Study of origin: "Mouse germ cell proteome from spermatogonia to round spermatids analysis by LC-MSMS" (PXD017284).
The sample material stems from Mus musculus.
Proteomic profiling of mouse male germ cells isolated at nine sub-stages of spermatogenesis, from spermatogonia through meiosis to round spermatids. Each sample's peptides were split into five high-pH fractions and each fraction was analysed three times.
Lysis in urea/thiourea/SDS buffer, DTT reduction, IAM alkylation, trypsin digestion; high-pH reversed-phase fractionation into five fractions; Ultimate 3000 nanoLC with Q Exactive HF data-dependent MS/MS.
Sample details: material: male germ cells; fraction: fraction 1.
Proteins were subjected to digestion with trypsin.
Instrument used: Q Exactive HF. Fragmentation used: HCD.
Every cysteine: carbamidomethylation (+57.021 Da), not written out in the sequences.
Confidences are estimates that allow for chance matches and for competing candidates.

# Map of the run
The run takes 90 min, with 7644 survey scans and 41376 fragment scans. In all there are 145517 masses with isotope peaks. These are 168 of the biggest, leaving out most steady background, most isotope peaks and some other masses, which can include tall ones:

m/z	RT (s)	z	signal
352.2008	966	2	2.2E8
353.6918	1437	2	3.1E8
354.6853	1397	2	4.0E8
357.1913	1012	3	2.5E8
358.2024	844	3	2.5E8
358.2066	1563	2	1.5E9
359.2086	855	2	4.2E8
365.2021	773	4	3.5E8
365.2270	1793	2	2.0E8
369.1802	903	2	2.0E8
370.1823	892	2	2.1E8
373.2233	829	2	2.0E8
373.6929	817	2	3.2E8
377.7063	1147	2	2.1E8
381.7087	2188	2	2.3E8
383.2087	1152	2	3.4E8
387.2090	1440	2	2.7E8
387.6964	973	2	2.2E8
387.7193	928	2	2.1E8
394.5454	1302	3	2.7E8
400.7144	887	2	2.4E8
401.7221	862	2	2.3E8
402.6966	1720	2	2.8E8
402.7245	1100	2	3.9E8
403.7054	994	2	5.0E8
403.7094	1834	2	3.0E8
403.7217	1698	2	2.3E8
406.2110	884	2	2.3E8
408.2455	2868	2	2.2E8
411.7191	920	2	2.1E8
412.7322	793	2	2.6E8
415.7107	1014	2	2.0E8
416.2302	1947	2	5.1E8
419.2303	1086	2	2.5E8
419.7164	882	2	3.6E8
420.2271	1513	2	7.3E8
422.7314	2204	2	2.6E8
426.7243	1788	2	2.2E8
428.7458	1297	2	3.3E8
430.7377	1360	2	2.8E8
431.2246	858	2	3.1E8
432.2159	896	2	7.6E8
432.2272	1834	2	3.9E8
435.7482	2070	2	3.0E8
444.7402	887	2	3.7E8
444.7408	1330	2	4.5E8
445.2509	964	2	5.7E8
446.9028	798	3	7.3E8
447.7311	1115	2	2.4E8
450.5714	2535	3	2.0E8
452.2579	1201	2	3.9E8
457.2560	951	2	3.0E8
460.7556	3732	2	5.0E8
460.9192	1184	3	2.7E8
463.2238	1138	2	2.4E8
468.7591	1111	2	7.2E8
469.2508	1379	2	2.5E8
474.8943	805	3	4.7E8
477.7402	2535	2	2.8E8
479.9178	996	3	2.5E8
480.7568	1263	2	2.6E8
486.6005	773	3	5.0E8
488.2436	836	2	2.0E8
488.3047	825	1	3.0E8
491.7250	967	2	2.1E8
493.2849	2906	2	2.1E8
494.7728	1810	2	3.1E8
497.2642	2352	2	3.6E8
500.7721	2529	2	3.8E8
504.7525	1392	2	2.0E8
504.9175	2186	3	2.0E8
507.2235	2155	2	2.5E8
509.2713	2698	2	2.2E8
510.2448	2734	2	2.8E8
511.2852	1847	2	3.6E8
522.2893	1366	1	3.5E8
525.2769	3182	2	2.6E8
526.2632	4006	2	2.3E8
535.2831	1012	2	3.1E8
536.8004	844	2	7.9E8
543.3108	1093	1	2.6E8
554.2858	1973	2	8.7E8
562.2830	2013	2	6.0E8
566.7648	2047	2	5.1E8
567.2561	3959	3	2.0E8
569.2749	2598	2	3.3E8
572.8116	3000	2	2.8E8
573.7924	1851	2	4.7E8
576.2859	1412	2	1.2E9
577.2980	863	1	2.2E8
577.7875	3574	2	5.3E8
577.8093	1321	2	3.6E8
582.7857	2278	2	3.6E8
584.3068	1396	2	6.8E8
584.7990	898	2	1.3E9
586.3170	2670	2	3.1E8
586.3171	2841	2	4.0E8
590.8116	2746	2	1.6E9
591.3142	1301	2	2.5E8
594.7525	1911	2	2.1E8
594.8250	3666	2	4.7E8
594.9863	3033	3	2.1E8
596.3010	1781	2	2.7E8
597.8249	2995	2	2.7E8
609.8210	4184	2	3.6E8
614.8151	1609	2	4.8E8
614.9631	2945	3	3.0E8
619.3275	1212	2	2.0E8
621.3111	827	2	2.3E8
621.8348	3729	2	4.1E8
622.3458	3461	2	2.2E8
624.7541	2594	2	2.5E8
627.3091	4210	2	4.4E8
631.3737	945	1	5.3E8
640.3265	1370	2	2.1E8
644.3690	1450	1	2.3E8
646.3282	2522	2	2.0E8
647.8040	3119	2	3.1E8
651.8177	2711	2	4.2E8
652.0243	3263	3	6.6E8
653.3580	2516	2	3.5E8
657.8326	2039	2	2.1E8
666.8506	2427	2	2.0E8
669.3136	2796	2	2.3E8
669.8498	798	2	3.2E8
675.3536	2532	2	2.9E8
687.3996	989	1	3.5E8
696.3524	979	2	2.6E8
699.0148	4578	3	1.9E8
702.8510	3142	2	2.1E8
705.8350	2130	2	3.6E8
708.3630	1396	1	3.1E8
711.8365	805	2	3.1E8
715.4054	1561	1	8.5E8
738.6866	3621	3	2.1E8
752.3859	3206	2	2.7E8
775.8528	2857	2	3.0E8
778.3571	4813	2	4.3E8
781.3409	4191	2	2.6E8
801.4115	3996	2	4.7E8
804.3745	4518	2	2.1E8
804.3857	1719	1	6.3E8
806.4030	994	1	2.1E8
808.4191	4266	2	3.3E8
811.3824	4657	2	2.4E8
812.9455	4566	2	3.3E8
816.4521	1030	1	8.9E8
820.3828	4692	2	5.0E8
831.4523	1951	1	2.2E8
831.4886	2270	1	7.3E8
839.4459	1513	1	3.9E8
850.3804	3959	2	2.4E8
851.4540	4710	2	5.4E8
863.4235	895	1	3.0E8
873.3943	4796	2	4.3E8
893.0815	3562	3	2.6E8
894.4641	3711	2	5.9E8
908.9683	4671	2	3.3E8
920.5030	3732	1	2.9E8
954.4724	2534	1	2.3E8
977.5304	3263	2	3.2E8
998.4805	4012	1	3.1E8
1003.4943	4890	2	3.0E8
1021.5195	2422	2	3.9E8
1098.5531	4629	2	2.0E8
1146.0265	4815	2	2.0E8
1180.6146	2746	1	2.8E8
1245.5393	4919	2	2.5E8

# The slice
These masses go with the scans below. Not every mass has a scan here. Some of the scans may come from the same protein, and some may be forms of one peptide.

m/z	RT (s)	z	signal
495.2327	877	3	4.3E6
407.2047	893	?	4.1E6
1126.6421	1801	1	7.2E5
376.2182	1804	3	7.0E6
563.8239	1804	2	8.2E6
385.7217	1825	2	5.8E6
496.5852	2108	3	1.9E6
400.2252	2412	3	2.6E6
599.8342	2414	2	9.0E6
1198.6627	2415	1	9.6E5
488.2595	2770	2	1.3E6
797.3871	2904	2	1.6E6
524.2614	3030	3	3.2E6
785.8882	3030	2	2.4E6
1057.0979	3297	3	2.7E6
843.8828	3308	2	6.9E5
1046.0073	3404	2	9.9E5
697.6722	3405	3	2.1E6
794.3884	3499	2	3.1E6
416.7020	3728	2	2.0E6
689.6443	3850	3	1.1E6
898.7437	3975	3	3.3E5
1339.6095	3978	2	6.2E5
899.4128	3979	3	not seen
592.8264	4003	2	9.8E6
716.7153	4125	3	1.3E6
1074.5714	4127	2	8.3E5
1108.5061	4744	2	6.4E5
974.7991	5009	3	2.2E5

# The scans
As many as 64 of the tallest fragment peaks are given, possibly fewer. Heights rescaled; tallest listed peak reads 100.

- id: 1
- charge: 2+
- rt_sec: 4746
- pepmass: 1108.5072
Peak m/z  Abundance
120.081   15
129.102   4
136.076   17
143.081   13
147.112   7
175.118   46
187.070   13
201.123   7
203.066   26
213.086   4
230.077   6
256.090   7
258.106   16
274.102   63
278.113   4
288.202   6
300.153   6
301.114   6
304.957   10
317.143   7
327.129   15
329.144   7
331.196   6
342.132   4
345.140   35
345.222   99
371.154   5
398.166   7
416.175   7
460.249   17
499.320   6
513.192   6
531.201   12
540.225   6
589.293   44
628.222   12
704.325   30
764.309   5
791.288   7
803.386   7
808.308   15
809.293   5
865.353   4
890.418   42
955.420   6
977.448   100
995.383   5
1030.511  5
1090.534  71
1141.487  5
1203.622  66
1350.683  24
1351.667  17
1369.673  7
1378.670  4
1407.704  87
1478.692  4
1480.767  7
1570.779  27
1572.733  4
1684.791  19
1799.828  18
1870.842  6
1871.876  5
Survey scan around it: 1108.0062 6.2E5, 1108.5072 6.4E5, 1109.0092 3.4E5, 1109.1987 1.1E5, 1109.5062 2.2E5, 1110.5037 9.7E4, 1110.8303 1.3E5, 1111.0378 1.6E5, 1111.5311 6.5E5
Peak assignments:
| m/z | ion |
|---|---|
| 175.12 | y1 |
| 288.20 | y2 |
| 345.22 | y3 |
| 460.25 | y4 |
| 589.29 | y5 |
| 704.33 | y6 |
| 803.39 | y7 |
| 890.42 | y8 |
| 977.45 | y9 |
| 1090.53 | y10 |
| 1203.62 | y11 |
| 1350.68 | y12 |
| 1407.70 | y13 |
| 1570.78 | y14 |
| 1799.83 | y16 |
| 203.07 | b2 |
| 274.10 | b3 |
| 345.14 | b4 |
| 416.18 | b5 |
| 531.20 | b6 |
| 808.31 | b8 |
| 256.09 | b3-H2O |
| 327.13 | b4-H2O |
| 398.17 | b5-H2O |
| 513.19 | b6-H2O |
| 628.22 | b7-NH3 |
| 791.29 | b8-NH3 |
| 317.14 | a4 |
| 143.08 | int AA |
| 187.07 | int DA |
| 201.12 | int LS |
| 230.08 | int DN |
| 258.11 | int DAA |
| 278.11 | int NY |
| 301.11 | int ADN |
| 329.14 | int DAAA |
| 120.08 | imm F |
| 136.08 | imm Y |
Hits:
* SDAAADNYGFLLSSVDEDGIR via the M+1 peak (prob. 0.99)
Source protein: Rho guanine nucleotide exchange factor TIAM1 (Tiam1, Q60610)

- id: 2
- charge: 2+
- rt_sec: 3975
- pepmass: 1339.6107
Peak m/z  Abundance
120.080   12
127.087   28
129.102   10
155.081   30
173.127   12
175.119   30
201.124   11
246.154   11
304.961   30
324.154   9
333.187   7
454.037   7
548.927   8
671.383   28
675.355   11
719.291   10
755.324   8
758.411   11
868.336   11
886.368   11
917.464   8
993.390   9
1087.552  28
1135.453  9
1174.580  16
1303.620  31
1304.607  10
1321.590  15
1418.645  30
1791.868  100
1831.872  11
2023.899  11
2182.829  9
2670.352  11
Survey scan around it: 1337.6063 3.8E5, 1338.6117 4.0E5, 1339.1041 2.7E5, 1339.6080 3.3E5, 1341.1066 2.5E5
Peak assignments:
| m/z | ion |
|---|---|
| 175.12 | y1 |
| 246.15 | y2 |
| 333.19 | y3 |
| 671.38 | y6 |
| 758.41 | y7 |
| 1087.55 | y10 |
| 1174.58 | y11 |
| 1303.62 | y12 |
| 1418.65 | y13 |
| 1791.87 | y16 |
| 155.08 | b2 |
| 755.32 | b8 |
| 886.37 | b9 |
| 868.34 | b9-H2O |
| 127.09 | a2 |
| 173.13 | int LS-CO |
| 201.12 | int LS |
| 324.15 | int PPE |
Hits:
* GPPEGSETMPYIDESPTMSPQLSAR via the M+1 peak (prob. 0.90)
Source protein: Active breakpoint cluster region-related protein (Abr, Q5SSL4)

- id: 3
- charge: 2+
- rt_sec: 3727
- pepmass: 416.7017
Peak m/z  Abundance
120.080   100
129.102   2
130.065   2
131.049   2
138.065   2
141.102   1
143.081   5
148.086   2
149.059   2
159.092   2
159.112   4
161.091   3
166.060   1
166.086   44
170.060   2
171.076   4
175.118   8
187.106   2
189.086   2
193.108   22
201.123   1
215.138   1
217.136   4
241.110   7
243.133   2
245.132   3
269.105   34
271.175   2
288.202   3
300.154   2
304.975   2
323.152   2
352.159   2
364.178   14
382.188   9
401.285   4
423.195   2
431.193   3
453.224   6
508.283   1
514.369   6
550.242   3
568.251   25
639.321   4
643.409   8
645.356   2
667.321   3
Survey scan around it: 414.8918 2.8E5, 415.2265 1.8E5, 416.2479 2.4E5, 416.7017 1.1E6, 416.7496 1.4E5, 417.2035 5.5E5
Peak assignments:
| m/z | ion |
|---|---|
| 166.09 | y1 |
| 269.11 | b2 |
| 382.19 | b3 |
| 453.22 | b4 |
| 568.25 | b5 |
| 667.32 | b6 |
| 364.18 | b3-H2O |
| 550.24 | b5-H2O |
| 241.11 | a2 |
| 639.32 | a6 |
| 217.14 | int ML-CO |
| 245.13 | int ML |
| 300.15 | int LAD |
| 431.19 | int MLAD |
| 120.08 | imm F |
Hits:
* HMLADVF (prob. 0.95)
Source protein: Translin-associated protein X (Tsnax, Q9QZE7)

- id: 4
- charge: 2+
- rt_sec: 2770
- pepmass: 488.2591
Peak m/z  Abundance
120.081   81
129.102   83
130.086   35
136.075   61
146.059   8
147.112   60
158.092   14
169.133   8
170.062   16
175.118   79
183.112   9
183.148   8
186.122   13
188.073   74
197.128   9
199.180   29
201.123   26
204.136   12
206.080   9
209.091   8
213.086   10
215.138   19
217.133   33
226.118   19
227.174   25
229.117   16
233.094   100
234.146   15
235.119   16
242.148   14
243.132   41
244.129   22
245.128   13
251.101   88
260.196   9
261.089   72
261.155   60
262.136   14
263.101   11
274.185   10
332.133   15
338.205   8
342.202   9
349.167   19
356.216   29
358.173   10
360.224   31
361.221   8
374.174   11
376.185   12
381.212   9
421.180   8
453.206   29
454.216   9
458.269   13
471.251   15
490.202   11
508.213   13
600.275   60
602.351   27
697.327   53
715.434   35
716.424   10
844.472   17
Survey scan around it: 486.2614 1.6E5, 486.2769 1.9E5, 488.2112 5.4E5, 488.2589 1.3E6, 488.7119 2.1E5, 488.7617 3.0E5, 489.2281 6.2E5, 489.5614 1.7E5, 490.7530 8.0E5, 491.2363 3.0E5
Peak assignments:
| m/z | ion |
|---|---|
| 147.11 | y1 |
| 261.16 | y2 |
| 360.22 | y3 |
| 602.35 | y5 |
| 715.43 | y6 |
| 844.47 | y7 |
| 261.09 | b2 |
| 374.17 | b3 |
| 129.10 | y1-H2O |
| 130.09 | y1-NH3 |
| 244.13 | y2-NH3 |
| 471.25 | y4-H2O |
| 233.09 | a2 |
| 338.21 | int ELL-H2O |
| 342.20 | int LEV |
| 356.22 | int ELL |
Hits:
* MELLEVNK (prob. 0.99)
Source protein: TNFAIP3-interacting protein 1 (Tnip1, Q9WUU8)

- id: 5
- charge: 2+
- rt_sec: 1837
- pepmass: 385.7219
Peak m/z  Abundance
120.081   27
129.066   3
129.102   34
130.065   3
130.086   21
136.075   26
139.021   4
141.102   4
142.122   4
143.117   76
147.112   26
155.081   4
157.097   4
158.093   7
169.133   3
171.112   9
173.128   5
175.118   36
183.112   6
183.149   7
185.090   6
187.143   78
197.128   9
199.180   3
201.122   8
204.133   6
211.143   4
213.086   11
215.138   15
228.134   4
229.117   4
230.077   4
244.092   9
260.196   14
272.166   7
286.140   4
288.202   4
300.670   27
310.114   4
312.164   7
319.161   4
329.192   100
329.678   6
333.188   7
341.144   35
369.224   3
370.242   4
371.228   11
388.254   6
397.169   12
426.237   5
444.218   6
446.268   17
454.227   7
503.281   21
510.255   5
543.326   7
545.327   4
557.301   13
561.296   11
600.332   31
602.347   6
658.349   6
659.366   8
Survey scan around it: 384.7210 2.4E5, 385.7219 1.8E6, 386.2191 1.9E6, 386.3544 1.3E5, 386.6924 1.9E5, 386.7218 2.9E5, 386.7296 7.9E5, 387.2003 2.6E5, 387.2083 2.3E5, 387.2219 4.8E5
Peak assignments:
| m/z | ion |
|---|---|
| 147.11 | y1 |
| 260.20 | y2 |
| 388.25 | y3 |
| 503.28 | y4 |
| 600.33 | y5 |
| 300.67 | y5++ |
| 171.11 | b2 |
| 129.10 | y1-H2O |
| 130.09 | y1-NH3 |
| 370.24 | y3-H2O |
| 371.23 | y3-NH3 |
| 143.12 | a2 |
| 341.14 | int PDQ |
| 454.23 | int LPDQ |
Hits:
* GLPDQLK (prob. 0.80)
* anything else (prob. 0.20)
Source protein: Glutathione S-transferase Mu 6 (Gstm6, O35660), if the peptide is right

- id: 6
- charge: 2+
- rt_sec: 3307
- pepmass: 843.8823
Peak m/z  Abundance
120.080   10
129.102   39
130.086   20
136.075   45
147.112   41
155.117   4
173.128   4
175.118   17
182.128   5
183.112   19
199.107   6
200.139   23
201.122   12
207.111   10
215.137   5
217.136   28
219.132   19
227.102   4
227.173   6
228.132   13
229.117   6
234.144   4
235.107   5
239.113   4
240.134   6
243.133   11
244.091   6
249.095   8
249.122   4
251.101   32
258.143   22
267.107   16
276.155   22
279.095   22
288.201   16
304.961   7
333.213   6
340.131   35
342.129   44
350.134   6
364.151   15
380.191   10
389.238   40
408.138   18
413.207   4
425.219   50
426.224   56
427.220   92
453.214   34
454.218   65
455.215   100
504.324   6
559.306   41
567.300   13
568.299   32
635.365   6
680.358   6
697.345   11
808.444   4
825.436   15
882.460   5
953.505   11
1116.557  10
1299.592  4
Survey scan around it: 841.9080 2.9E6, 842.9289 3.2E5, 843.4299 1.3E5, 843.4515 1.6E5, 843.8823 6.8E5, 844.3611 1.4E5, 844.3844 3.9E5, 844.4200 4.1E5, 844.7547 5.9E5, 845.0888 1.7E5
Peak assignments:
| m/z | ion |
|---|---|
| 147.11 | y1 |
| 333.21 | y3 |
| 559.31 | y5 |
| 882.46 | y8 |
| 953.51 | y9 |
| 1116.56 | y10 |
| 279.10 | b2 |
| 408.14 | b3 |
| 129.10 | y1-H2O |
| 130.09 | y1-NH3 |
| 251.10 | a2 |
| 136.08 | imm Y |
Hits:
* N[Deamidated]YEYYASHVPESVK (prob. 0.98)
Source protein: 3'(2'),5'-bisphosphate nucleotidase 1 (Bpnt1, Q9Z0S1)

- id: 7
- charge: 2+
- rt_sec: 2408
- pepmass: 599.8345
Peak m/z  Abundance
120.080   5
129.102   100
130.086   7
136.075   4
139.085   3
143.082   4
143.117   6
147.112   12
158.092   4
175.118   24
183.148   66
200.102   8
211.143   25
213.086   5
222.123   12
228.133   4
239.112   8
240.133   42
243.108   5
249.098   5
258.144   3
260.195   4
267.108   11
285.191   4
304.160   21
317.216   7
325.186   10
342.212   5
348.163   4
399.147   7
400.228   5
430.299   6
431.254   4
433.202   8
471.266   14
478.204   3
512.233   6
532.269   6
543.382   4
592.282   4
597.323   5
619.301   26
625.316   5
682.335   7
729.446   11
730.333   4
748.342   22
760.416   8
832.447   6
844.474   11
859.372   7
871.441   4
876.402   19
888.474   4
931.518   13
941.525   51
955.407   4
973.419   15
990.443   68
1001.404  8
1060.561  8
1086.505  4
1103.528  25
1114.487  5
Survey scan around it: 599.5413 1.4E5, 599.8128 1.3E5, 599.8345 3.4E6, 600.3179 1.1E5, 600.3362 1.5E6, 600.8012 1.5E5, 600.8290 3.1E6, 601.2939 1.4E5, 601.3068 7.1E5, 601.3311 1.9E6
Peak assignments:
| m/z | ion |
|---|---|
| 147.11 | y1 |
| 260.20 | y2 |
| 317.22 | y3 |
| 430.30 | y4 |
| 543.38 | y5 |
| 729.45 | y7 |
| 844.47 | y8 |
| 941.53 | y9 |
| 471.27 | y9++ |
| 258.14 | b2 |
| 129.10 | y1-H2O |
| 130.09 | y1-NH3 |
| 240.13 | b2-H2O |
| 399.15 | int PDGE |
| 512.23 | int PDGEL |
| 625.32 | int PDGELL |
Hits:
* EKPDGELLGIK (prob. 0.99)
Source protein: Treacle protein (Tcof1, O08784)

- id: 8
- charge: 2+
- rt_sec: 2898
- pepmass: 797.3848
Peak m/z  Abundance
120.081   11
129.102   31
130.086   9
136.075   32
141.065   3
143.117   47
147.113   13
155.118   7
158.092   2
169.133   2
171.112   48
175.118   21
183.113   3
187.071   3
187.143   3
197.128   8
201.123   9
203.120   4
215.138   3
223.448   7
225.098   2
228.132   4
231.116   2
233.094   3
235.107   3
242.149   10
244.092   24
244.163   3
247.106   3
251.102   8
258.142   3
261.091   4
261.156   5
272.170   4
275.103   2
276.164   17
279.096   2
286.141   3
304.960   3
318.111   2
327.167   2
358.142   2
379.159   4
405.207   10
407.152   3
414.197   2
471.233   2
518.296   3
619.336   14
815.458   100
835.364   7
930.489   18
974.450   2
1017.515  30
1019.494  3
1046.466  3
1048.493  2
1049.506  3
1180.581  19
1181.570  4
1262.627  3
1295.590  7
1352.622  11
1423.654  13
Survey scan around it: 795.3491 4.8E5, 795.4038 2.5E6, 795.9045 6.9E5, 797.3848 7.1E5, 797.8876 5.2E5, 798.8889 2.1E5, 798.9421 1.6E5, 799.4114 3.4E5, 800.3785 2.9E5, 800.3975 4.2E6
Peak assignments:
| m/z | ion |
|---|---|
| 175.12 | y1 |
| 276.16 | y2 |
| 405.21 | y3 |
| 518.30 | y4 |
| 619.34 | y5 |
| 815.46 | y7 |
| 930.49 | y8 |
| 1017.52 | y9 |
| 1180.58 | y10 |
| 1295.59 | y11 |
| 1352.62 | y12 |
| 1423.65 | y13 |
| 171.11 | b2 |
| 242.15 | b3 |
| 414.20 | b5 |
| 158.09 | y1-NH3 |
| 143.12 | a2 |
| 169.13 | int PV-CO |
| 183.11 | int VT-H2O |
| 187.14 | int TL-CO |
| 197.13 | int PV |
| 201.12 | int VT |
| 215.14 | int TL |
| 228.13 | int VAG |
| 244.09 | int AGD |
| 251.10 | int YS |
| 279.10 | int DY |
| 407.15 | int AGDY |
| 136.08 | imm Y |
Hits:
* AVAGDYSDPVTLETR (prob. 0.99)
Source protein: FSD1-like protein (Fsd1l, Q8BYN5)

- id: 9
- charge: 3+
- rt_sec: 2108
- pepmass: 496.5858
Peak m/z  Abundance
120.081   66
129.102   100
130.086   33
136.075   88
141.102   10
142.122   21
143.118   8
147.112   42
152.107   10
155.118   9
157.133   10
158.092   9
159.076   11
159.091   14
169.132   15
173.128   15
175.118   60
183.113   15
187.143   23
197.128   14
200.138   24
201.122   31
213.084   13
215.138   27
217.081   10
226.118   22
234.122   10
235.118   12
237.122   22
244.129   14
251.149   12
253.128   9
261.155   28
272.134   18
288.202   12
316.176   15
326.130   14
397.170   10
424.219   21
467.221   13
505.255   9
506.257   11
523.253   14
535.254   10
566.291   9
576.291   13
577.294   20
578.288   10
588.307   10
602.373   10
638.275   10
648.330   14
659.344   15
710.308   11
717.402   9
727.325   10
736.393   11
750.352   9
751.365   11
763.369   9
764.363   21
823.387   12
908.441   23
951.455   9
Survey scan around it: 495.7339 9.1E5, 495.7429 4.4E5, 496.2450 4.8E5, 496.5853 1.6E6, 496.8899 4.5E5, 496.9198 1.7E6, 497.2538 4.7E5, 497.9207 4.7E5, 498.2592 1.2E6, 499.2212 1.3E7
Peak assignments:
| m/z | ion |
|---|---|
| 147.11 | y1 |
| 261.16 | y2 |
| 424.22 | y3 |
| 736.39 | y6 |
| 908.44 | y8 |
| 523.25 | y9++ |
| 215.14 | b2 |
| 823.39 | b8 |
| 129.10 | y1-H2O |
| 130.09 | y1-NH3 |
| 244.13 | y2-NH3 |
| 535.25 | y4-NH3 |
| 648.33 | y5-NH3 |
| 197.13 | b2-H2O |
| 187.14 | a2 |
| 467.22 | int TDIH |
| 136.08 | imm Y |
Hits:
* LTDIHGN[Deamidated]ALQYNK (prob. 0.95)
Source protein: 3'(2'),5'-bisphosphate nucleotidase 1 (Bpnt1, Q9Z0S1)

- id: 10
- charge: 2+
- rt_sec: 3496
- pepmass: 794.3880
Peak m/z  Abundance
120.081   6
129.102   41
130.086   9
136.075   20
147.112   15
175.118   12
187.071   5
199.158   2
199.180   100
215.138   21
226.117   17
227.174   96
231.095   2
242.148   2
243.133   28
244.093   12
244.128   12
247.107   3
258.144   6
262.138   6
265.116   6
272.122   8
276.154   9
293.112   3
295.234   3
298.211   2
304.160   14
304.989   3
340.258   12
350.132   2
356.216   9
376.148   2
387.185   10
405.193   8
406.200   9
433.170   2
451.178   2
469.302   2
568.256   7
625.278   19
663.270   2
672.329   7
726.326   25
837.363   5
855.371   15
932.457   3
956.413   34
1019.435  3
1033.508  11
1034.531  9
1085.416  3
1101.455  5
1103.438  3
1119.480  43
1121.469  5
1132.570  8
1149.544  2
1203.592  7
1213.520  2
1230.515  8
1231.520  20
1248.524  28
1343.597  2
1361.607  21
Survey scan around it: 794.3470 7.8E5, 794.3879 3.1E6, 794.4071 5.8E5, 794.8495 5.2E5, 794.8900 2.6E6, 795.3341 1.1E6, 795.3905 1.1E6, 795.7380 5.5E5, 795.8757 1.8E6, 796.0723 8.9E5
Peak assignments:
| m/z | ion |
|---|---|
| 147.11 | y1 |
| 276.15 | y2 |
| 405.19 | y3 |
| 568.26 | y4 |
| 625.28 | y5 |
| 726.33 | y6 |
| 855.37 | y7 |
| 956.41 | y8 |
| 1119.48 | y9 |
| 1248.52 | y10 |
| 1361.61 | y11 |
| 227.17 | b2 |
| 340.26 | b3 |
| 469.30 | b4 |
| 129.10 | y1-H2O |
| 130.09 | y1-NH3 |
| 258.14 | y2-H2O |
| 387.19 | y3-H2O |
| 837.36 | y7-H2O |
| 1101.46 | y9-H2O |
| 1230.52 | y10-H2O |
| 1343.60 | y11-H2O |
| 199.18 | a2 |
| 215.14 | int LE-CO |
| 231.10 | int TE |
| 243.13 | int LE |
| 247.11 | int YT-H2O |
| 265.12 | int YT |
| 293.11 | int EY |
| 350.13 | int GYE |
| 356.22 | int LLE |
| 451.18 | int ETGY |
| 136.08 | imm Y |
Hits:
* LLLEYTETGYEEK (prob. 0.99)
Source protein: Glutathione S-transferase Mu 6 (Gstm6, O35660)

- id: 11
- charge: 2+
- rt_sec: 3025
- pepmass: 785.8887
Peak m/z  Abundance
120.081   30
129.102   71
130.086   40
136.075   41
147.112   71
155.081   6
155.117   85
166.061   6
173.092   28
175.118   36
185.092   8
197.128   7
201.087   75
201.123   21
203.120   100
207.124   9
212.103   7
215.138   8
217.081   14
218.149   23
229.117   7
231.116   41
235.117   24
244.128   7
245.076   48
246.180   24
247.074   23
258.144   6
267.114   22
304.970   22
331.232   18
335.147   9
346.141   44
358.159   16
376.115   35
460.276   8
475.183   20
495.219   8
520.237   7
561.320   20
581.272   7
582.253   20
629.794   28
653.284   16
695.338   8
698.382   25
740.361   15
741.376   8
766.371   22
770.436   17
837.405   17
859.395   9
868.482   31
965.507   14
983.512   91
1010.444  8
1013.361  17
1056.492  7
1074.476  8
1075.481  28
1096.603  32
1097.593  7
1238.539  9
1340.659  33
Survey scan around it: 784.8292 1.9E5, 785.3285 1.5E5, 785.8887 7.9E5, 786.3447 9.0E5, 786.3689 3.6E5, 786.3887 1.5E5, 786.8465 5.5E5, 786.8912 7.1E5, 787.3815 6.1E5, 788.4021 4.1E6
Peak assignments:
| m/z | ion |
|---|---|
| 147.11 | y1 |
| 218.15 | y2 |
| 331.23 | y3 |
| 460.28 | y4 |
| 561.32 | y5 |
| 698.38 | y6 |
| 868.48 | y8 |
| 983.51 | y9 |
| 1096.60 | y10 |
| 1340.66 | y12 |
| 231.12 | b2 |
| 346.14 | b3 |
| 475.18 | b4 |
| 1010.44 | b9 |
| 129.10 | y1-H2O |
| 130.09 | y1-NH3 |
| 201.12 | y2-NH3 |
| 965.51 | y9-H2O |
| 203.12 | a2 |
| 217.08 | int DE-CO |
| 229.12 | int LN[Deamidated] |
| 245.08 | int DE |
| 247.07 | int MD |
| 358.16 | int DEL |
| 376.12 | int MDE |
Hits:
* VMDELN[Deamidated]GLHTELAK (prob. 0.99)
Source protein: DCC-interacting protein 13-beta (Appl2, Q8K3G9)

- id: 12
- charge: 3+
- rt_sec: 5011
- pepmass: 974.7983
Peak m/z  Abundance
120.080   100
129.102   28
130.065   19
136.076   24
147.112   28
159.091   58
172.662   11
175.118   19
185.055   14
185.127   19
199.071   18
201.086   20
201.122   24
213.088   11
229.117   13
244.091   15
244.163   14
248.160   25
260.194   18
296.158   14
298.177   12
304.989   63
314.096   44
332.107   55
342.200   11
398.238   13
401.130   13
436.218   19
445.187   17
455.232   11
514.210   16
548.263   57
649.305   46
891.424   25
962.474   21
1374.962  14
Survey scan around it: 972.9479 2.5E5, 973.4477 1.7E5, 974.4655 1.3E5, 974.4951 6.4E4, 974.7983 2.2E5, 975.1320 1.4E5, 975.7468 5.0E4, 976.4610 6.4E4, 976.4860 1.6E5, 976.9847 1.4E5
Peak assignments:
| m/z | ion |
|---|---|
| 147.11 | y1 |
| 248.16 | y2 |
| 548.26 | y5 |
| 649.31 | y6 |
| 891.42 | y8 |
| 962.47 | y9 |
| 332.11 | b3 |
| 445.19 | b4 |
| 129.10 | y1-H2O |
| 185.06 | b2-H2O |
| 314.10 | b3-H2O |
| 514.21 | b5-H2O |
| 185.13 | int LA |
| 201.09 | int AE |
| 201.12 | int LS |
| 229.12 | int DL |
| 244.09 | int QD |
| 296.16 | int PPT |
| 120.08 | imm F |
Hits:
* DSELSPPTSAPSLVSFDDLAELTGQDTK via the M+2 peak (prob. 0.90)
Source protein: TNFAIP3-interacting protein 1 (Tnip1, Q9WUU8)

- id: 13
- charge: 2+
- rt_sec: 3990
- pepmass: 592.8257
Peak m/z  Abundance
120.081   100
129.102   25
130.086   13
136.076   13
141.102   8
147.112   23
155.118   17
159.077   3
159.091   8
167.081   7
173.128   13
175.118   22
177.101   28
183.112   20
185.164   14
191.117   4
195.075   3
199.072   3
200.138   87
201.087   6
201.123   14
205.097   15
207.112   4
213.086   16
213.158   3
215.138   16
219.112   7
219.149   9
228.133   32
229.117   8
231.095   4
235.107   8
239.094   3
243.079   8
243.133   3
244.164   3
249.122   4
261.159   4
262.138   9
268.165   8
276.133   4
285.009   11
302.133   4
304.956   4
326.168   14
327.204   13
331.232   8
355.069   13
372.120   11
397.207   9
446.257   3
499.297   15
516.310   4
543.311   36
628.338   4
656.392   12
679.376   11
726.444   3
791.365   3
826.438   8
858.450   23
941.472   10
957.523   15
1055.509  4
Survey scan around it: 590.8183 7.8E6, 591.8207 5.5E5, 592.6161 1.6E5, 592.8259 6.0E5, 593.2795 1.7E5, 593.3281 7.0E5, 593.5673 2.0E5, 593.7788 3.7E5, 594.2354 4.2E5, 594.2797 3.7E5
Peak assignments:
| m/z | ion |
|---|---|
| 147.11 | y1 |
| 331.23 | y3 |
| 446.26 | y4 |
| 543.31 | y5 |
| 656.39 | y6 |
| 858.45 | y8 |
| 957.52 | y9 |
| 228.13 | b2 |
| 327.20 | b3 |
| 129.10 | y1-H2O |
| 130.09 | y1-NH3 |
| 201.12 | y2-NH3 |
| 397.21 | b4-NH3 |
| 200.14 | a2 |
| 302.13 | int VSD |
| 326.17 | int DIP |
Hits:
* NLVSDIPDLAK (prob. 0.99)
Source protein: Rho guanine nucleotide exchange factor TIAM1 (Tiam1, Q60610)

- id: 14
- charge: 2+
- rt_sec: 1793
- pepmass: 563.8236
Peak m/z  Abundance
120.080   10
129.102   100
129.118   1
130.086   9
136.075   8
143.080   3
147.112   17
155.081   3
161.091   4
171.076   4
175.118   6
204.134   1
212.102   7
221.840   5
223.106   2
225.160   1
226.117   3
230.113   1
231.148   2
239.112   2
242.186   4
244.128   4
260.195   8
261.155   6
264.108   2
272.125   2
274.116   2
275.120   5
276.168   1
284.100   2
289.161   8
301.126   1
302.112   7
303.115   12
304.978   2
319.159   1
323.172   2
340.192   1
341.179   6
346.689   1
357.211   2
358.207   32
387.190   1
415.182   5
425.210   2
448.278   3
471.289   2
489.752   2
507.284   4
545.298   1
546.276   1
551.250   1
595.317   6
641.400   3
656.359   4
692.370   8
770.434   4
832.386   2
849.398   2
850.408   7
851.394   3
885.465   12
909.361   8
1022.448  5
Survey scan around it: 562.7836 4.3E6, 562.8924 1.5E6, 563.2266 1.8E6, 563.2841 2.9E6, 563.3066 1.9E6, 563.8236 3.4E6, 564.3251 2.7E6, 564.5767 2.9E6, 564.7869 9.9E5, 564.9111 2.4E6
Peak assignments:
| m/z | ion |
|---|---|
| 147.11 | y1 |
| 261.16 | y2 |
| 358.21 | y3 |
| 471.29 | y4 |
| 641.40 | y6 |
| 770.43 | y7 |
| 885.47 | y8 |
| 507.28 | y9++ |
| 242.19 | b2 |
| 357.21 | b3 |
| 656.36 | b6 |
| 129.10 | y1-H2O |
| 130.09 | y1-NH3 |
| 244.13 | y2-NH3 |
| 341.18 | y3-NH3 |
| 225.16 | b2-NH3 |
| 415.18 | int DEGL |
Hits:
* LKDEGLLPNK (prob. 0.99)
Source protein: Leucine carboxyl methyltransferase 1 (Lcmt1, A2RTH5)

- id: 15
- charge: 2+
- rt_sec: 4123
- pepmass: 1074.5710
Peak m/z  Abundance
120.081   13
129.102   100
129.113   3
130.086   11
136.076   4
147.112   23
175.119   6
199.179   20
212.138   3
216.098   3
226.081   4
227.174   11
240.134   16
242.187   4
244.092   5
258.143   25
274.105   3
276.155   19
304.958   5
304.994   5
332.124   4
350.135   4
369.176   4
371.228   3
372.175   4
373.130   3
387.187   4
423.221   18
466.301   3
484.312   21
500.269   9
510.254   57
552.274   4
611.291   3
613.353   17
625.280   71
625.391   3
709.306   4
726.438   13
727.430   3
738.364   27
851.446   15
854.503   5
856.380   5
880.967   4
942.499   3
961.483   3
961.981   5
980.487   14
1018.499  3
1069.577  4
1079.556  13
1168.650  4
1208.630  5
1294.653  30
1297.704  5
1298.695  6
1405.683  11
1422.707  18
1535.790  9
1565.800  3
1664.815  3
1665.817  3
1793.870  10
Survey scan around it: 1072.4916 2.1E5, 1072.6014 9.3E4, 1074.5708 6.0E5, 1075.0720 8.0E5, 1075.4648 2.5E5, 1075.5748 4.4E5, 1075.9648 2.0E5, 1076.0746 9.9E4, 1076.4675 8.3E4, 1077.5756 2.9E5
Peak assignments:
| m/z | ion |
|---|---|
| 147.11 | y1 |
| 276.16 | y2 |
| 423.22 | y3 |
| 510.25 | y4 |
| 625.28 | y5 |
| 738.36 | y6 |
| 851.45 | y7 |
| 980.49 | y8 |
| 1079.56 | y9 |
| 1294.65 | y11 |
| 1422.71 | y12 |
| 1535.79 | y13 |
| 1664.82 | y14 |
| 1793.87 | y15 |
| 961.48 | y16++ |
| 227.17 | b2 |
| 484.31 | b4 |
| 613.35 | b5 |
| 726.44 | b6 |
| 854.50 | b7 |
| 1069.58 | b9 |
| 1168.65 | b10 |
| 1297.70 | b11 |
| 129.10 | y1-H2O |
| 130.09 | y1-NH3 |
| 258.14 | y2-H2O |
| 1405.68 | y12-NH3 |
| 466.30 | b4-H2O |
| 199.18 | a2 |
| 216.10 | int QS |
| 242.19 | int IK |
| 332.12 | int N[Deamidated]SF-H2O |
| 350.14 | int N[Deamidated]SF |
| 369.18 | int KEE-H2O |
| 371.23 | int IKE |
| 372.18 | int EEL |
| 387.19 | int KEE |
| 500.27 | int IKEE |
| 120.08 | imm F |
| 961.98 | y16++ isotope |
| 1665.82 | y14 isotope |
Hits:
* LIKEELQSQVELLN[Deamidated]SFEK (prob. 0.99)
Source protein: Tripeptidyl-peptidase 2 (Tpp2, Q64514)

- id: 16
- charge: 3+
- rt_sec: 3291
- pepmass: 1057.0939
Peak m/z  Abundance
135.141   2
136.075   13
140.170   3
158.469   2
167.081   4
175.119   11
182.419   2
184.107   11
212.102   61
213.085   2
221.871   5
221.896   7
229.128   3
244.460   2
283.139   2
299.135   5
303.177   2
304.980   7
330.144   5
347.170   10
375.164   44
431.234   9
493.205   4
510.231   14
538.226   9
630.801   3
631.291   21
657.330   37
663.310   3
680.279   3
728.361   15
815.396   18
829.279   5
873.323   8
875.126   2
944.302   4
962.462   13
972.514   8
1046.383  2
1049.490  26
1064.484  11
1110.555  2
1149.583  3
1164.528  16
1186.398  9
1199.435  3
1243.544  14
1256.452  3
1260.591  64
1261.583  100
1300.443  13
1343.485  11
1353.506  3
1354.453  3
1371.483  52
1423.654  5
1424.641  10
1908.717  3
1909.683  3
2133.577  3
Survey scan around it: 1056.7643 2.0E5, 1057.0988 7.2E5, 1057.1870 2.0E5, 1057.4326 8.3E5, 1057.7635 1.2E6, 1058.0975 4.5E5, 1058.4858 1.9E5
Peak assignments:
| m/z | ion |
|---|---|
| 175.12 | y1 |
| 303.18 | y2 |
| 431.23 | y3 |
| 657.33 | y5 |
| 728.36 | y6 |
| 815.40 | y7 |
| 962.46 | y8 |
| 1049.49 | y9 |
| 1164.53 | y10 |
| 1261.58 | y11 |
| 631.29 | y11++ |
| 1424.64 | y12 |
| 829.28 | b7 |
| 944.30 | b8 |
| 1186.40 | b10 |
| 1300.44 | b12 |
| 1371.48 | b13 |
| 873.32 | b16++ |
| 1908.72 | b17 |
| 1354.45 | b13-NH3 |
| 1343.49 | a13 |
| 184.11 | int PN-CO |
| 212.10 | int PN |
| 213.09 | int PN[Deamidated] |
| 283.14 | int APN |
| 375.16 | int PNY |
| 538.23 | int PNYY |
| 136.08 | imm Y |
Hits:
* DGPMCMHDNQGGAPNYYPN[Deamidated]SFSAPEQQR (prob. 0.95)
Source protein: Catalase (Cat, P24270)

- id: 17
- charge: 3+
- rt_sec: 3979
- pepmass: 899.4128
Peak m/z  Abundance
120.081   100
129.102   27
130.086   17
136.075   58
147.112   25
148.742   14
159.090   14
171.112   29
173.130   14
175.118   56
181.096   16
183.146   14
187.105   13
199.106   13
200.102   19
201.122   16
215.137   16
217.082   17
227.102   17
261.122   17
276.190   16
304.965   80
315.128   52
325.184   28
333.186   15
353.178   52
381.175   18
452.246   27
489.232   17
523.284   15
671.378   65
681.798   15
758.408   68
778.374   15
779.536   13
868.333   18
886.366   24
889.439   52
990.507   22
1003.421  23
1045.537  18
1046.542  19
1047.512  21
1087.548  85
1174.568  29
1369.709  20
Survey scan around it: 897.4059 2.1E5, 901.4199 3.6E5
Peak assignments:
| m/z | ion |
|---|---|
| 175.12 | y1 |
| 333.19 | y3 |
| 671.38 | y6 |
| 758.41 | y7 |
| 889.44 | y8 |
| 990.51 | y9 |
| 1087.55 | y10 |
| 1174.57 | y11 |
| 381.18 | b4 |
| 353.18 | a4 |
| 489.23 | int PYID |
| 136.08 | imm Y |
Hits:
* GPPEGSETM[Oxidation]PYIDESPTMSPQLSAR via the M+3 peak (prob. 0.70)
* GPPEGSETMP[Oxidation]YIDESPTMSPQLSAR via the M+3 peak (prob. 0.20)
The fragments leave the site open.
Source protein: Active breakpoint cluster region-related protein (Abr, Q5SSL4)

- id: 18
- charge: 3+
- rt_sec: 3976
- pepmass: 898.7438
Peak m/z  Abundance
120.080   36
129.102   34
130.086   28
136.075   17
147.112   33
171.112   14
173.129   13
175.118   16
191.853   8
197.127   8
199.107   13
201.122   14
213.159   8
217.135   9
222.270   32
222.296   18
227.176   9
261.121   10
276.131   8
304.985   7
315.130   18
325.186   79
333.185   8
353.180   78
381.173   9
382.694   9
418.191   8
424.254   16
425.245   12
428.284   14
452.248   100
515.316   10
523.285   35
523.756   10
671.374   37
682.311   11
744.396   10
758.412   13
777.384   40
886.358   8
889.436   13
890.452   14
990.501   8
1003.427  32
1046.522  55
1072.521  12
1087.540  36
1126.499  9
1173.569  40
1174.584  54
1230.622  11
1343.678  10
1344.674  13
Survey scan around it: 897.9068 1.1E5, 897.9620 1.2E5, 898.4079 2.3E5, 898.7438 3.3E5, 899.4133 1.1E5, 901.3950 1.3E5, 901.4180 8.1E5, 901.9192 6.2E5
Peak assignments:
| m/z | ion |
|---|---|
| 175.12 | y1 |
| 333.19 | y3 |
| 671.37 | y6 |
| 758.41 | y7 |
| 889.44 | y8 |
| 990.50 | y9 |
| 1087.54 | y10 |
| 1174.58 | y11 |
| 381.17 | b4 |
| 353.18 | a4 |
| 136.08 | imm Y |
Hits:
* GPPEGSETM[Oxidation]PYIDESPTMSPQLSAR via the M+1 peak (prob. 0.75)
* GPPEGSETMP[Oxidation]YIDESPTMSPQLSAR via the M+1 peak (prob. 0.15)
The fragments leave the site open.
Source protein: Active breakpoint cluster region-related protein (Abr, Q5SSL4)

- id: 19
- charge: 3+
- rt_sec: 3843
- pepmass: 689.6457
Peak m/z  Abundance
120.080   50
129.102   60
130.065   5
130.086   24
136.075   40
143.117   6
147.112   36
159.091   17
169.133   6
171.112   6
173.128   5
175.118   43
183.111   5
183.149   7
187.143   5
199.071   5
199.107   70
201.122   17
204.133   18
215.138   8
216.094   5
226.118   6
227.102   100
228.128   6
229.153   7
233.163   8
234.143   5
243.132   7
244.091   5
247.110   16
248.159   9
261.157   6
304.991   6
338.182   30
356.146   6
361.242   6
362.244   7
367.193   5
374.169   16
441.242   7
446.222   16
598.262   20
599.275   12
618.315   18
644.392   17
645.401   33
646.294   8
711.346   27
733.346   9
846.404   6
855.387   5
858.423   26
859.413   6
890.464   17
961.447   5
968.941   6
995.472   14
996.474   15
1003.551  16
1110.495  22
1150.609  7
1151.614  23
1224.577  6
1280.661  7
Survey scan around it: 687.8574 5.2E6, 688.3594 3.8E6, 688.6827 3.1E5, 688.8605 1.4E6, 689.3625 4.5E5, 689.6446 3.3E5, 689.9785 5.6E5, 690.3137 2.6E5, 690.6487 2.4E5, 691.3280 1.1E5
Peak assignments:
| m/z | ion |
|---|---|
| 175.12 | y1 |
| 338.18 | y2 |
| 598.26 | y4 |
| 711.35 | y5 |
| 858.42 | y6 |
| 995.47 | y7 |
| 1110.50 | y8 |
| 855.39 | y13++ |
| 356.15 | int PEE |
| 120.08 | imm F |
| 136.08 | imm Y |
| 996.47 | y7 isotope |
Hits:
* MPEEDNKIDHFIMEYR (prob. 0.99)
Source protein: FSD1-like protein (Fsd1l, Q8BYN5)

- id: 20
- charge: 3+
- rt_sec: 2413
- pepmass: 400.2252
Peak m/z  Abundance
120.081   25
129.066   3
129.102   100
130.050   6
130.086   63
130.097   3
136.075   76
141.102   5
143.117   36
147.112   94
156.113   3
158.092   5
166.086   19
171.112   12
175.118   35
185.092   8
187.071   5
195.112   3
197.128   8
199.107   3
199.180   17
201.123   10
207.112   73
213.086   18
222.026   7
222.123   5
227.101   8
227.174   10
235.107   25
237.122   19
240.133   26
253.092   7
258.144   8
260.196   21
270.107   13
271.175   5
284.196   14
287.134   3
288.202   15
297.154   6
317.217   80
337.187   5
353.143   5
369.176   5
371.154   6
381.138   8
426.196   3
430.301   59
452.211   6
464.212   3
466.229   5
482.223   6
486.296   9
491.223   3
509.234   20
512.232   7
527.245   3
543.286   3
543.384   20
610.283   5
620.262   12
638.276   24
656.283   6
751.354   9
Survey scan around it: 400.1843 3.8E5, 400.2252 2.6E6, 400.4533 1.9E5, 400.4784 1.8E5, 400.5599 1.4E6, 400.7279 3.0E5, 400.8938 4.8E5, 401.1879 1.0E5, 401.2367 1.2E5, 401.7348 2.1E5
The same neutral mass as scan 7, in a different charge state and at about the same time. The peaks in common include that scan's b2, y1, y2, y3, y4 and y5.
Peak assignments:
| m/z | ion |
|---|---|
| 147.11 | y1 |
| 260.20 | y2 |
| 317.22 | y3 |
| 430.30 | y4 |
| 543.38 | y5 |
| 258.14 | b2 |
| 527.25 | b5 |
| 656.28 | b6 |
| 129.10 | y1-H2O |
| 130.09 | y1-NH3 |
| 240.13 | b2-H2O |
| 337.19 | b3-H2O |
| 452.21 | b4-H2O |
| 227.10 | b4-NH3++ |
| 509.23 | b5-H2O |
| 638.28 | b6-H2O |
| 751.35 | b7-H2O |
| 270.11 | int PDG |
| 284.20 | int LLG |
| 512.23 | int PDGEL |
Hits:
* EKPDGELLGIK (prob. 0.99)
Source protein: Treacle protein (Tcof1, O08784)

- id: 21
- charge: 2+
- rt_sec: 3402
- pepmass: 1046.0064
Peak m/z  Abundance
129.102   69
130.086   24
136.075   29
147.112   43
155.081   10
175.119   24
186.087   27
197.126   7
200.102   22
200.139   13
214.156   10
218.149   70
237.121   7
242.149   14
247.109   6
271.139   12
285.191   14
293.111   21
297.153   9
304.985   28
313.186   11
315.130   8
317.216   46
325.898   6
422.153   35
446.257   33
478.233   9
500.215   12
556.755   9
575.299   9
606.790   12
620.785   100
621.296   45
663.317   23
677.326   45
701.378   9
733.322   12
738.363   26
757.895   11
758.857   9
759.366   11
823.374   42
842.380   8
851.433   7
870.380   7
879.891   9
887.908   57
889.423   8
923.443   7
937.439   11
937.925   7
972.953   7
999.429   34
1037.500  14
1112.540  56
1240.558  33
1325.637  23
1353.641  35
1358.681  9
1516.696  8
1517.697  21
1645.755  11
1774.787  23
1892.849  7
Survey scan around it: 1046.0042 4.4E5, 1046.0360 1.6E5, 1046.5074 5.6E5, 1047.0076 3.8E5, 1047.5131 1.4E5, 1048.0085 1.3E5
Peak assignments:
| m/z | ion |
|---|---|
| 147.11 | y1 |
| 218.15 | y2 |
| 317.22 | y3 |
| 446.26 | y4 |
| 575.30 | y5 |
| 738.36 | y6 |
| 851.43 | y7 |
| 1358.68 | y11 |
| 757.90 | y12++ |
| 186.09 | b2 |
| 315.13 | b3 |
| 733.32 | b6 |
| 870.38 | b7 |
| 999.43 | b8 |
| 500.22 | b8++ |
| 556.76 | b9++ |
| 1240.56 | b10 |
| 620.79 | b10++ |
| 1353.64 | b11 |
| 677.33 | b11++ |
| 1516.70 | b12 |
| 758.86 | b12++ |
| 1645.76 | b13 |
| 823.37 | b13++ |
| 1774.79 | b14 |
| 887.91 | b14++ |
| 937.44 | b15++ |
| 972.95 | b16++ |
| 129.10 | y1-H2O |
| 130.09 | y1-NH3 |
| 200.14 | y2-H2O |
| 842.38 | a7 |
| 1037.50 | prec-NH3++ |
| 214.16 | int IQ-CO |
| 242.15 | int IQ |
| 293.11 | int YE |
| 422.15 | int YEE |
| 136.08 | imm Y |
Hits:
* NAEFDRHEIQIYEEVAK (prob. 0.99)
Source protein: Protein PALS2 (Pals2, Q9JLB0)

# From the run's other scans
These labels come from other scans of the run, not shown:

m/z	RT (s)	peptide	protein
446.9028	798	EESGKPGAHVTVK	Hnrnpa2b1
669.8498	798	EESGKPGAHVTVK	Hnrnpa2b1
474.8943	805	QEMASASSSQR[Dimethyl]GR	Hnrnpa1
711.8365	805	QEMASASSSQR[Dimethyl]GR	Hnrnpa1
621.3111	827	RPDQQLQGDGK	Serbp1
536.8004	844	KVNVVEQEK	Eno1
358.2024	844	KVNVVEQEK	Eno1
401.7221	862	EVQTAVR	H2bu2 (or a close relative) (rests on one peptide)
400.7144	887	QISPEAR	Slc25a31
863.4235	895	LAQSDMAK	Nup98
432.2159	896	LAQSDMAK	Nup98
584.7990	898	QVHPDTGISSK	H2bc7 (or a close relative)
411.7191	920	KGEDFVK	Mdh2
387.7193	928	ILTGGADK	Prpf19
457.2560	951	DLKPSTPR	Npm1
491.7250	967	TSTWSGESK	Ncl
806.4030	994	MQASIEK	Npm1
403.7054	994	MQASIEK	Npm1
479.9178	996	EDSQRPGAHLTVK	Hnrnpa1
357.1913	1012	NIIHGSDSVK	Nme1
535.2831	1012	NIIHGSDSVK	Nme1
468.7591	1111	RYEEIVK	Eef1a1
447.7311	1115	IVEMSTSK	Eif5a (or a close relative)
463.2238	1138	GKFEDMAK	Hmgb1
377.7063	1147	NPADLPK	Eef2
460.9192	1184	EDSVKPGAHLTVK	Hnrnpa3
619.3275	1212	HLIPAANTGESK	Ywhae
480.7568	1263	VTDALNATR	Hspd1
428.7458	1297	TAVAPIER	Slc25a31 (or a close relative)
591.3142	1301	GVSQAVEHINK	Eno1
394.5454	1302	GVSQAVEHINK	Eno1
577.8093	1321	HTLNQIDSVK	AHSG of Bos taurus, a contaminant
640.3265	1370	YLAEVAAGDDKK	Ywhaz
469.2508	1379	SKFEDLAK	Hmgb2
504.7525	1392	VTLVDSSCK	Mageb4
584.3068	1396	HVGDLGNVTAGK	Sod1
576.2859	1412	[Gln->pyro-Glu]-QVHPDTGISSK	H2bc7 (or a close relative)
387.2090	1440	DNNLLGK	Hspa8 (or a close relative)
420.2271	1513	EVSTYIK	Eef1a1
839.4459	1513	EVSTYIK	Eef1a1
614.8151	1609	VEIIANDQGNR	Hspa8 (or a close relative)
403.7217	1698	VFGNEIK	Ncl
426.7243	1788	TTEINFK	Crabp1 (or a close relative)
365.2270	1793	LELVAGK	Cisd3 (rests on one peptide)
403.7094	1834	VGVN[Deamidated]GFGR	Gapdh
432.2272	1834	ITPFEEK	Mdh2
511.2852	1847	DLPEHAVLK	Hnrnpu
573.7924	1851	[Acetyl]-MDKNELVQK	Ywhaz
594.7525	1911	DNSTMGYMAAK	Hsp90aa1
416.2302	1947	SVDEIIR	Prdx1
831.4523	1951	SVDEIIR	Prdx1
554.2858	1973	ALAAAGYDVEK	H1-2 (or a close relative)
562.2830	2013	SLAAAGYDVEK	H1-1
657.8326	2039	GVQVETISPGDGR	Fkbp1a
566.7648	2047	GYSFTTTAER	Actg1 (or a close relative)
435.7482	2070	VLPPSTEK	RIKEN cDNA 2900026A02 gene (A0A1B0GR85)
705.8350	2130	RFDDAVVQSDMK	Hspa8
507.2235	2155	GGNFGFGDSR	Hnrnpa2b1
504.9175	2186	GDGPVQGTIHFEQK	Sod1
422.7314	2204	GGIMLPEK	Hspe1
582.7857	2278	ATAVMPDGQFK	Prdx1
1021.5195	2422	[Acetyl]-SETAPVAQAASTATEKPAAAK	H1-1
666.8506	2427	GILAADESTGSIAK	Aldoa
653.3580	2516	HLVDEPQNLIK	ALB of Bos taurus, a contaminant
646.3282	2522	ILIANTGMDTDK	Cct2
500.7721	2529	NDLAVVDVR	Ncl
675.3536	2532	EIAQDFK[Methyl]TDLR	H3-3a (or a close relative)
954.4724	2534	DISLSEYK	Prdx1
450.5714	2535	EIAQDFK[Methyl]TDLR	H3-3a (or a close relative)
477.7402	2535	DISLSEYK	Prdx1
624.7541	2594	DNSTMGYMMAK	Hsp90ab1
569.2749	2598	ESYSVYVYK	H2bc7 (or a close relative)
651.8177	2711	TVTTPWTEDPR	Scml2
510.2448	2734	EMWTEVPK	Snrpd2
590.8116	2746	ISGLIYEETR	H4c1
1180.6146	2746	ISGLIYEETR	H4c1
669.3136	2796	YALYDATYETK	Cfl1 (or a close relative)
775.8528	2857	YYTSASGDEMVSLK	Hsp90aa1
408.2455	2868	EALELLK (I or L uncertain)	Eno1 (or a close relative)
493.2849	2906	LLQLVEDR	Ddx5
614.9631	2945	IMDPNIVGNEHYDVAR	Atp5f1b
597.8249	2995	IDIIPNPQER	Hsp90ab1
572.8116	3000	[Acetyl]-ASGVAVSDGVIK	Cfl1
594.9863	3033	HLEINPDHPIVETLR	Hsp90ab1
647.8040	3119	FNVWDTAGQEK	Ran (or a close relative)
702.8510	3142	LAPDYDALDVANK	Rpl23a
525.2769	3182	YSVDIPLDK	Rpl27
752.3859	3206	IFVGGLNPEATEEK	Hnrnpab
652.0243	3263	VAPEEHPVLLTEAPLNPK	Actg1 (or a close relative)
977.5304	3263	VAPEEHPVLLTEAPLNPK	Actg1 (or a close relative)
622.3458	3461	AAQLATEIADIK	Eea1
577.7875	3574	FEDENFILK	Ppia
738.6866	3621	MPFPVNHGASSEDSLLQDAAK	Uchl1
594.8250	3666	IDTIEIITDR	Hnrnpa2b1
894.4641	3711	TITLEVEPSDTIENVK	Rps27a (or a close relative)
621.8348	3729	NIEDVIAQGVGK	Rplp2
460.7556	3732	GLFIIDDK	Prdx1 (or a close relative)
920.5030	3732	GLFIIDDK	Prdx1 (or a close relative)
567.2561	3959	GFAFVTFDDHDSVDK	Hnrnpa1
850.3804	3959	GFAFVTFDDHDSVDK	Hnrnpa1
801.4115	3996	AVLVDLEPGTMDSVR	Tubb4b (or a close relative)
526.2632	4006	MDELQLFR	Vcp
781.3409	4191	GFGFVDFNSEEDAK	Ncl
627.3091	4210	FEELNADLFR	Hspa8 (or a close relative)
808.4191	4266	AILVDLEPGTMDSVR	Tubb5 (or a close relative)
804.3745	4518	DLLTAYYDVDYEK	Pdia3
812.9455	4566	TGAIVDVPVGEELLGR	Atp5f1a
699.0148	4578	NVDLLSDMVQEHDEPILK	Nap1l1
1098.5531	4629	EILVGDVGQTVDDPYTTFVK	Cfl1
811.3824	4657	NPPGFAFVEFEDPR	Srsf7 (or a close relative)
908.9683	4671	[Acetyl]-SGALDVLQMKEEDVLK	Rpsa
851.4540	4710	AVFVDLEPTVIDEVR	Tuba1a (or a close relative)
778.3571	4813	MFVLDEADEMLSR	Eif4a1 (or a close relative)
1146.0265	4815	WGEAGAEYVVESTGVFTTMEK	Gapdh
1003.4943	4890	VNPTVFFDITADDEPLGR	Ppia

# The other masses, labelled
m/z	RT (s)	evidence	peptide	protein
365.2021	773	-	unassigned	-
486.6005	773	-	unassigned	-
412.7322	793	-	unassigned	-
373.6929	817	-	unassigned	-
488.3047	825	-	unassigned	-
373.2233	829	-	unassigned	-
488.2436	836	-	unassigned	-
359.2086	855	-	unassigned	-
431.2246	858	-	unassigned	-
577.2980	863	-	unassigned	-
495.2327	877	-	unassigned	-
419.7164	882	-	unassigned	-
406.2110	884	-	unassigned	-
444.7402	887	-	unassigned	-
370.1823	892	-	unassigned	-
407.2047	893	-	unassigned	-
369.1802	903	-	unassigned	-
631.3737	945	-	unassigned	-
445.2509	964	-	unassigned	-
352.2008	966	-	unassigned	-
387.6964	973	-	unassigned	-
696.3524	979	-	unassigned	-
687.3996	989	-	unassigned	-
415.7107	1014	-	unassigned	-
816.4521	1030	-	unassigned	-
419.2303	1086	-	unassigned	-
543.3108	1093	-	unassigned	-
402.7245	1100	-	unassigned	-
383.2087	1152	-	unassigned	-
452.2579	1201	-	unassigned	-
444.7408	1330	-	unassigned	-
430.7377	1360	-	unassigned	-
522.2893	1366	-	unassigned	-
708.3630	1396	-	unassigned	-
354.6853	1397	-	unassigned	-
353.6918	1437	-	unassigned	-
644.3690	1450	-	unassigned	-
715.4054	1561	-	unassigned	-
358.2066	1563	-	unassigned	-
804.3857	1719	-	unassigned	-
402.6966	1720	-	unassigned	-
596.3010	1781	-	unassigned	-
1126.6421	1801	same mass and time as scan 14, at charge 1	LKDEGLLPNK	Lcmt1
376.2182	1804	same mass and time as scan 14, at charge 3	LKDEGLLPNK	Lcmt1
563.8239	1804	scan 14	LKDEGLLPNK	Lcmt1
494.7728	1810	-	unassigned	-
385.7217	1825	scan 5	GLPDQLK (uncertain)	Gstm6, if the peptide is right
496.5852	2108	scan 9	LTDIHGN[Deamidated]ALQYNK	Bpnt1
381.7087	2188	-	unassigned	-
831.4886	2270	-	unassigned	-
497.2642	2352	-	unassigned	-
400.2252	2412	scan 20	EKPDGELLGIK	Tcof1
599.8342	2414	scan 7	EKPDGELLGIK	Tcof1
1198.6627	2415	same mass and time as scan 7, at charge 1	EKPDGELLGIK	Tcof1
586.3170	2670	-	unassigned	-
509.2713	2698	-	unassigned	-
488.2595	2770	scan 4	MELLEVNK	Tnip1
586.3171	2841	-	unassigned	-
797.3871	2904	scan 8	AVAGDYSDPVTLETR	Fsd1l
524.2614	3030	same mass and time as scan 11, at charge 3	VMDELN[Deamidated]GLHTELAK	Appl2
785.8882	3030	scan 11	VMDELN[Deamidated]GLHTELAK	Appl2
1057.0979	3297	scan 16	DGPMCMHDNQGGAPNYYPN[Deamidated]SFSAPEQQR	Cat
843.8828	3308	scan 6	N[Deamidated]YEYYASHVPESVK	Bpnt1
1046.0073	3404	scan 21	NAEFDRHEIQIYEEVAK	Pals2
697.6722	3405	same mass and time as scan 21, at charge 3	NAEFDRHEIQIYEEVAK	Pals2
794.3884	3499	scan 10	LLLEYTETGYEEK	Gstm6
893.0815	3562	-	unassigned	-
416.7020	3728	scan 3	HMLADVF	Tsnax
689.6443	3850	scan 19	MPEEDNKIDHFIMEYR	Fsd1l
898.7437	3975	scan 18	GPPEGSETM[Oxidation]PYIDESPTMSPQLSAR via the M+1 peak (site uncertain)	Abr
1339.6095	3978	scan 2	GPPEGSETMPYIDESPTMSPQLSAR via the M+1 peak	Abr
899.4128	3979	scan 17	GPPEGSETM[Oxidation]PYIDESPTMSPQLSAR via the M+3 peak (site uncertain)	Abr
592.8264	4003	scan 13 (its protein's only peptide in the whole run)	NLVSDIPDLAK	Tiam1 (rests on one peptide)
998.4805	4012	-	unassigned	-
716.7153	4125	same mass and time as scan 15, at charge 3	LIKEELQSQVELLN[Deamidated]SFEK	Tpp2
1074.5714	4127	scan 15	LIKEELQSQVELLN[Deamidated]SFEK	Tpp2
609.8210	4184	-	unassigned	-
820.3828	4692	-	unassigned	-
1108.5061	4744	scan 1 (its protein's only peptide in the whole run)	SDAAADNYGFLLSSVDEDGIR via the M+1 peak	Tiam1 (rests on one peptide)
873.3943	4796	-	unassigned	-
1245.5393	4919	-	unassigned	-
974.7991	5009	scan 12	DSELSPPTSAPSLVSFDDLAELTGQDTK via the M+2 peak	Tnip1

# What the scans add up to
- Scans 1 and 13: 2 peptides of Rho guanine nucleotide exchange factor TIAM1 (Tiam1, Q60610). These scans cover residues 259-269 and 851-871 of its 1591 residues.
- Scans 4 and 12: 2 peptides of TNFAIP3-interacting protein 1 (Tnip1, Q9WUU8). These scans cover residues 69-96 and 324-331 of its 647 residues.
- Scans 6 and 9: 2 peptides of 3'(2'),5'-bisphosphate nucleotidase 1 (Bpnt1, Q9Z0S1). These scans cover residues 262-274 and 290-303 of its 308 residues.
- Scans 8 and 19: 2 peptides of FSD1-like protein (Fsd1l, Q8BYN5). These scans cover residues 188-203 and 252-266 of its 507 residues.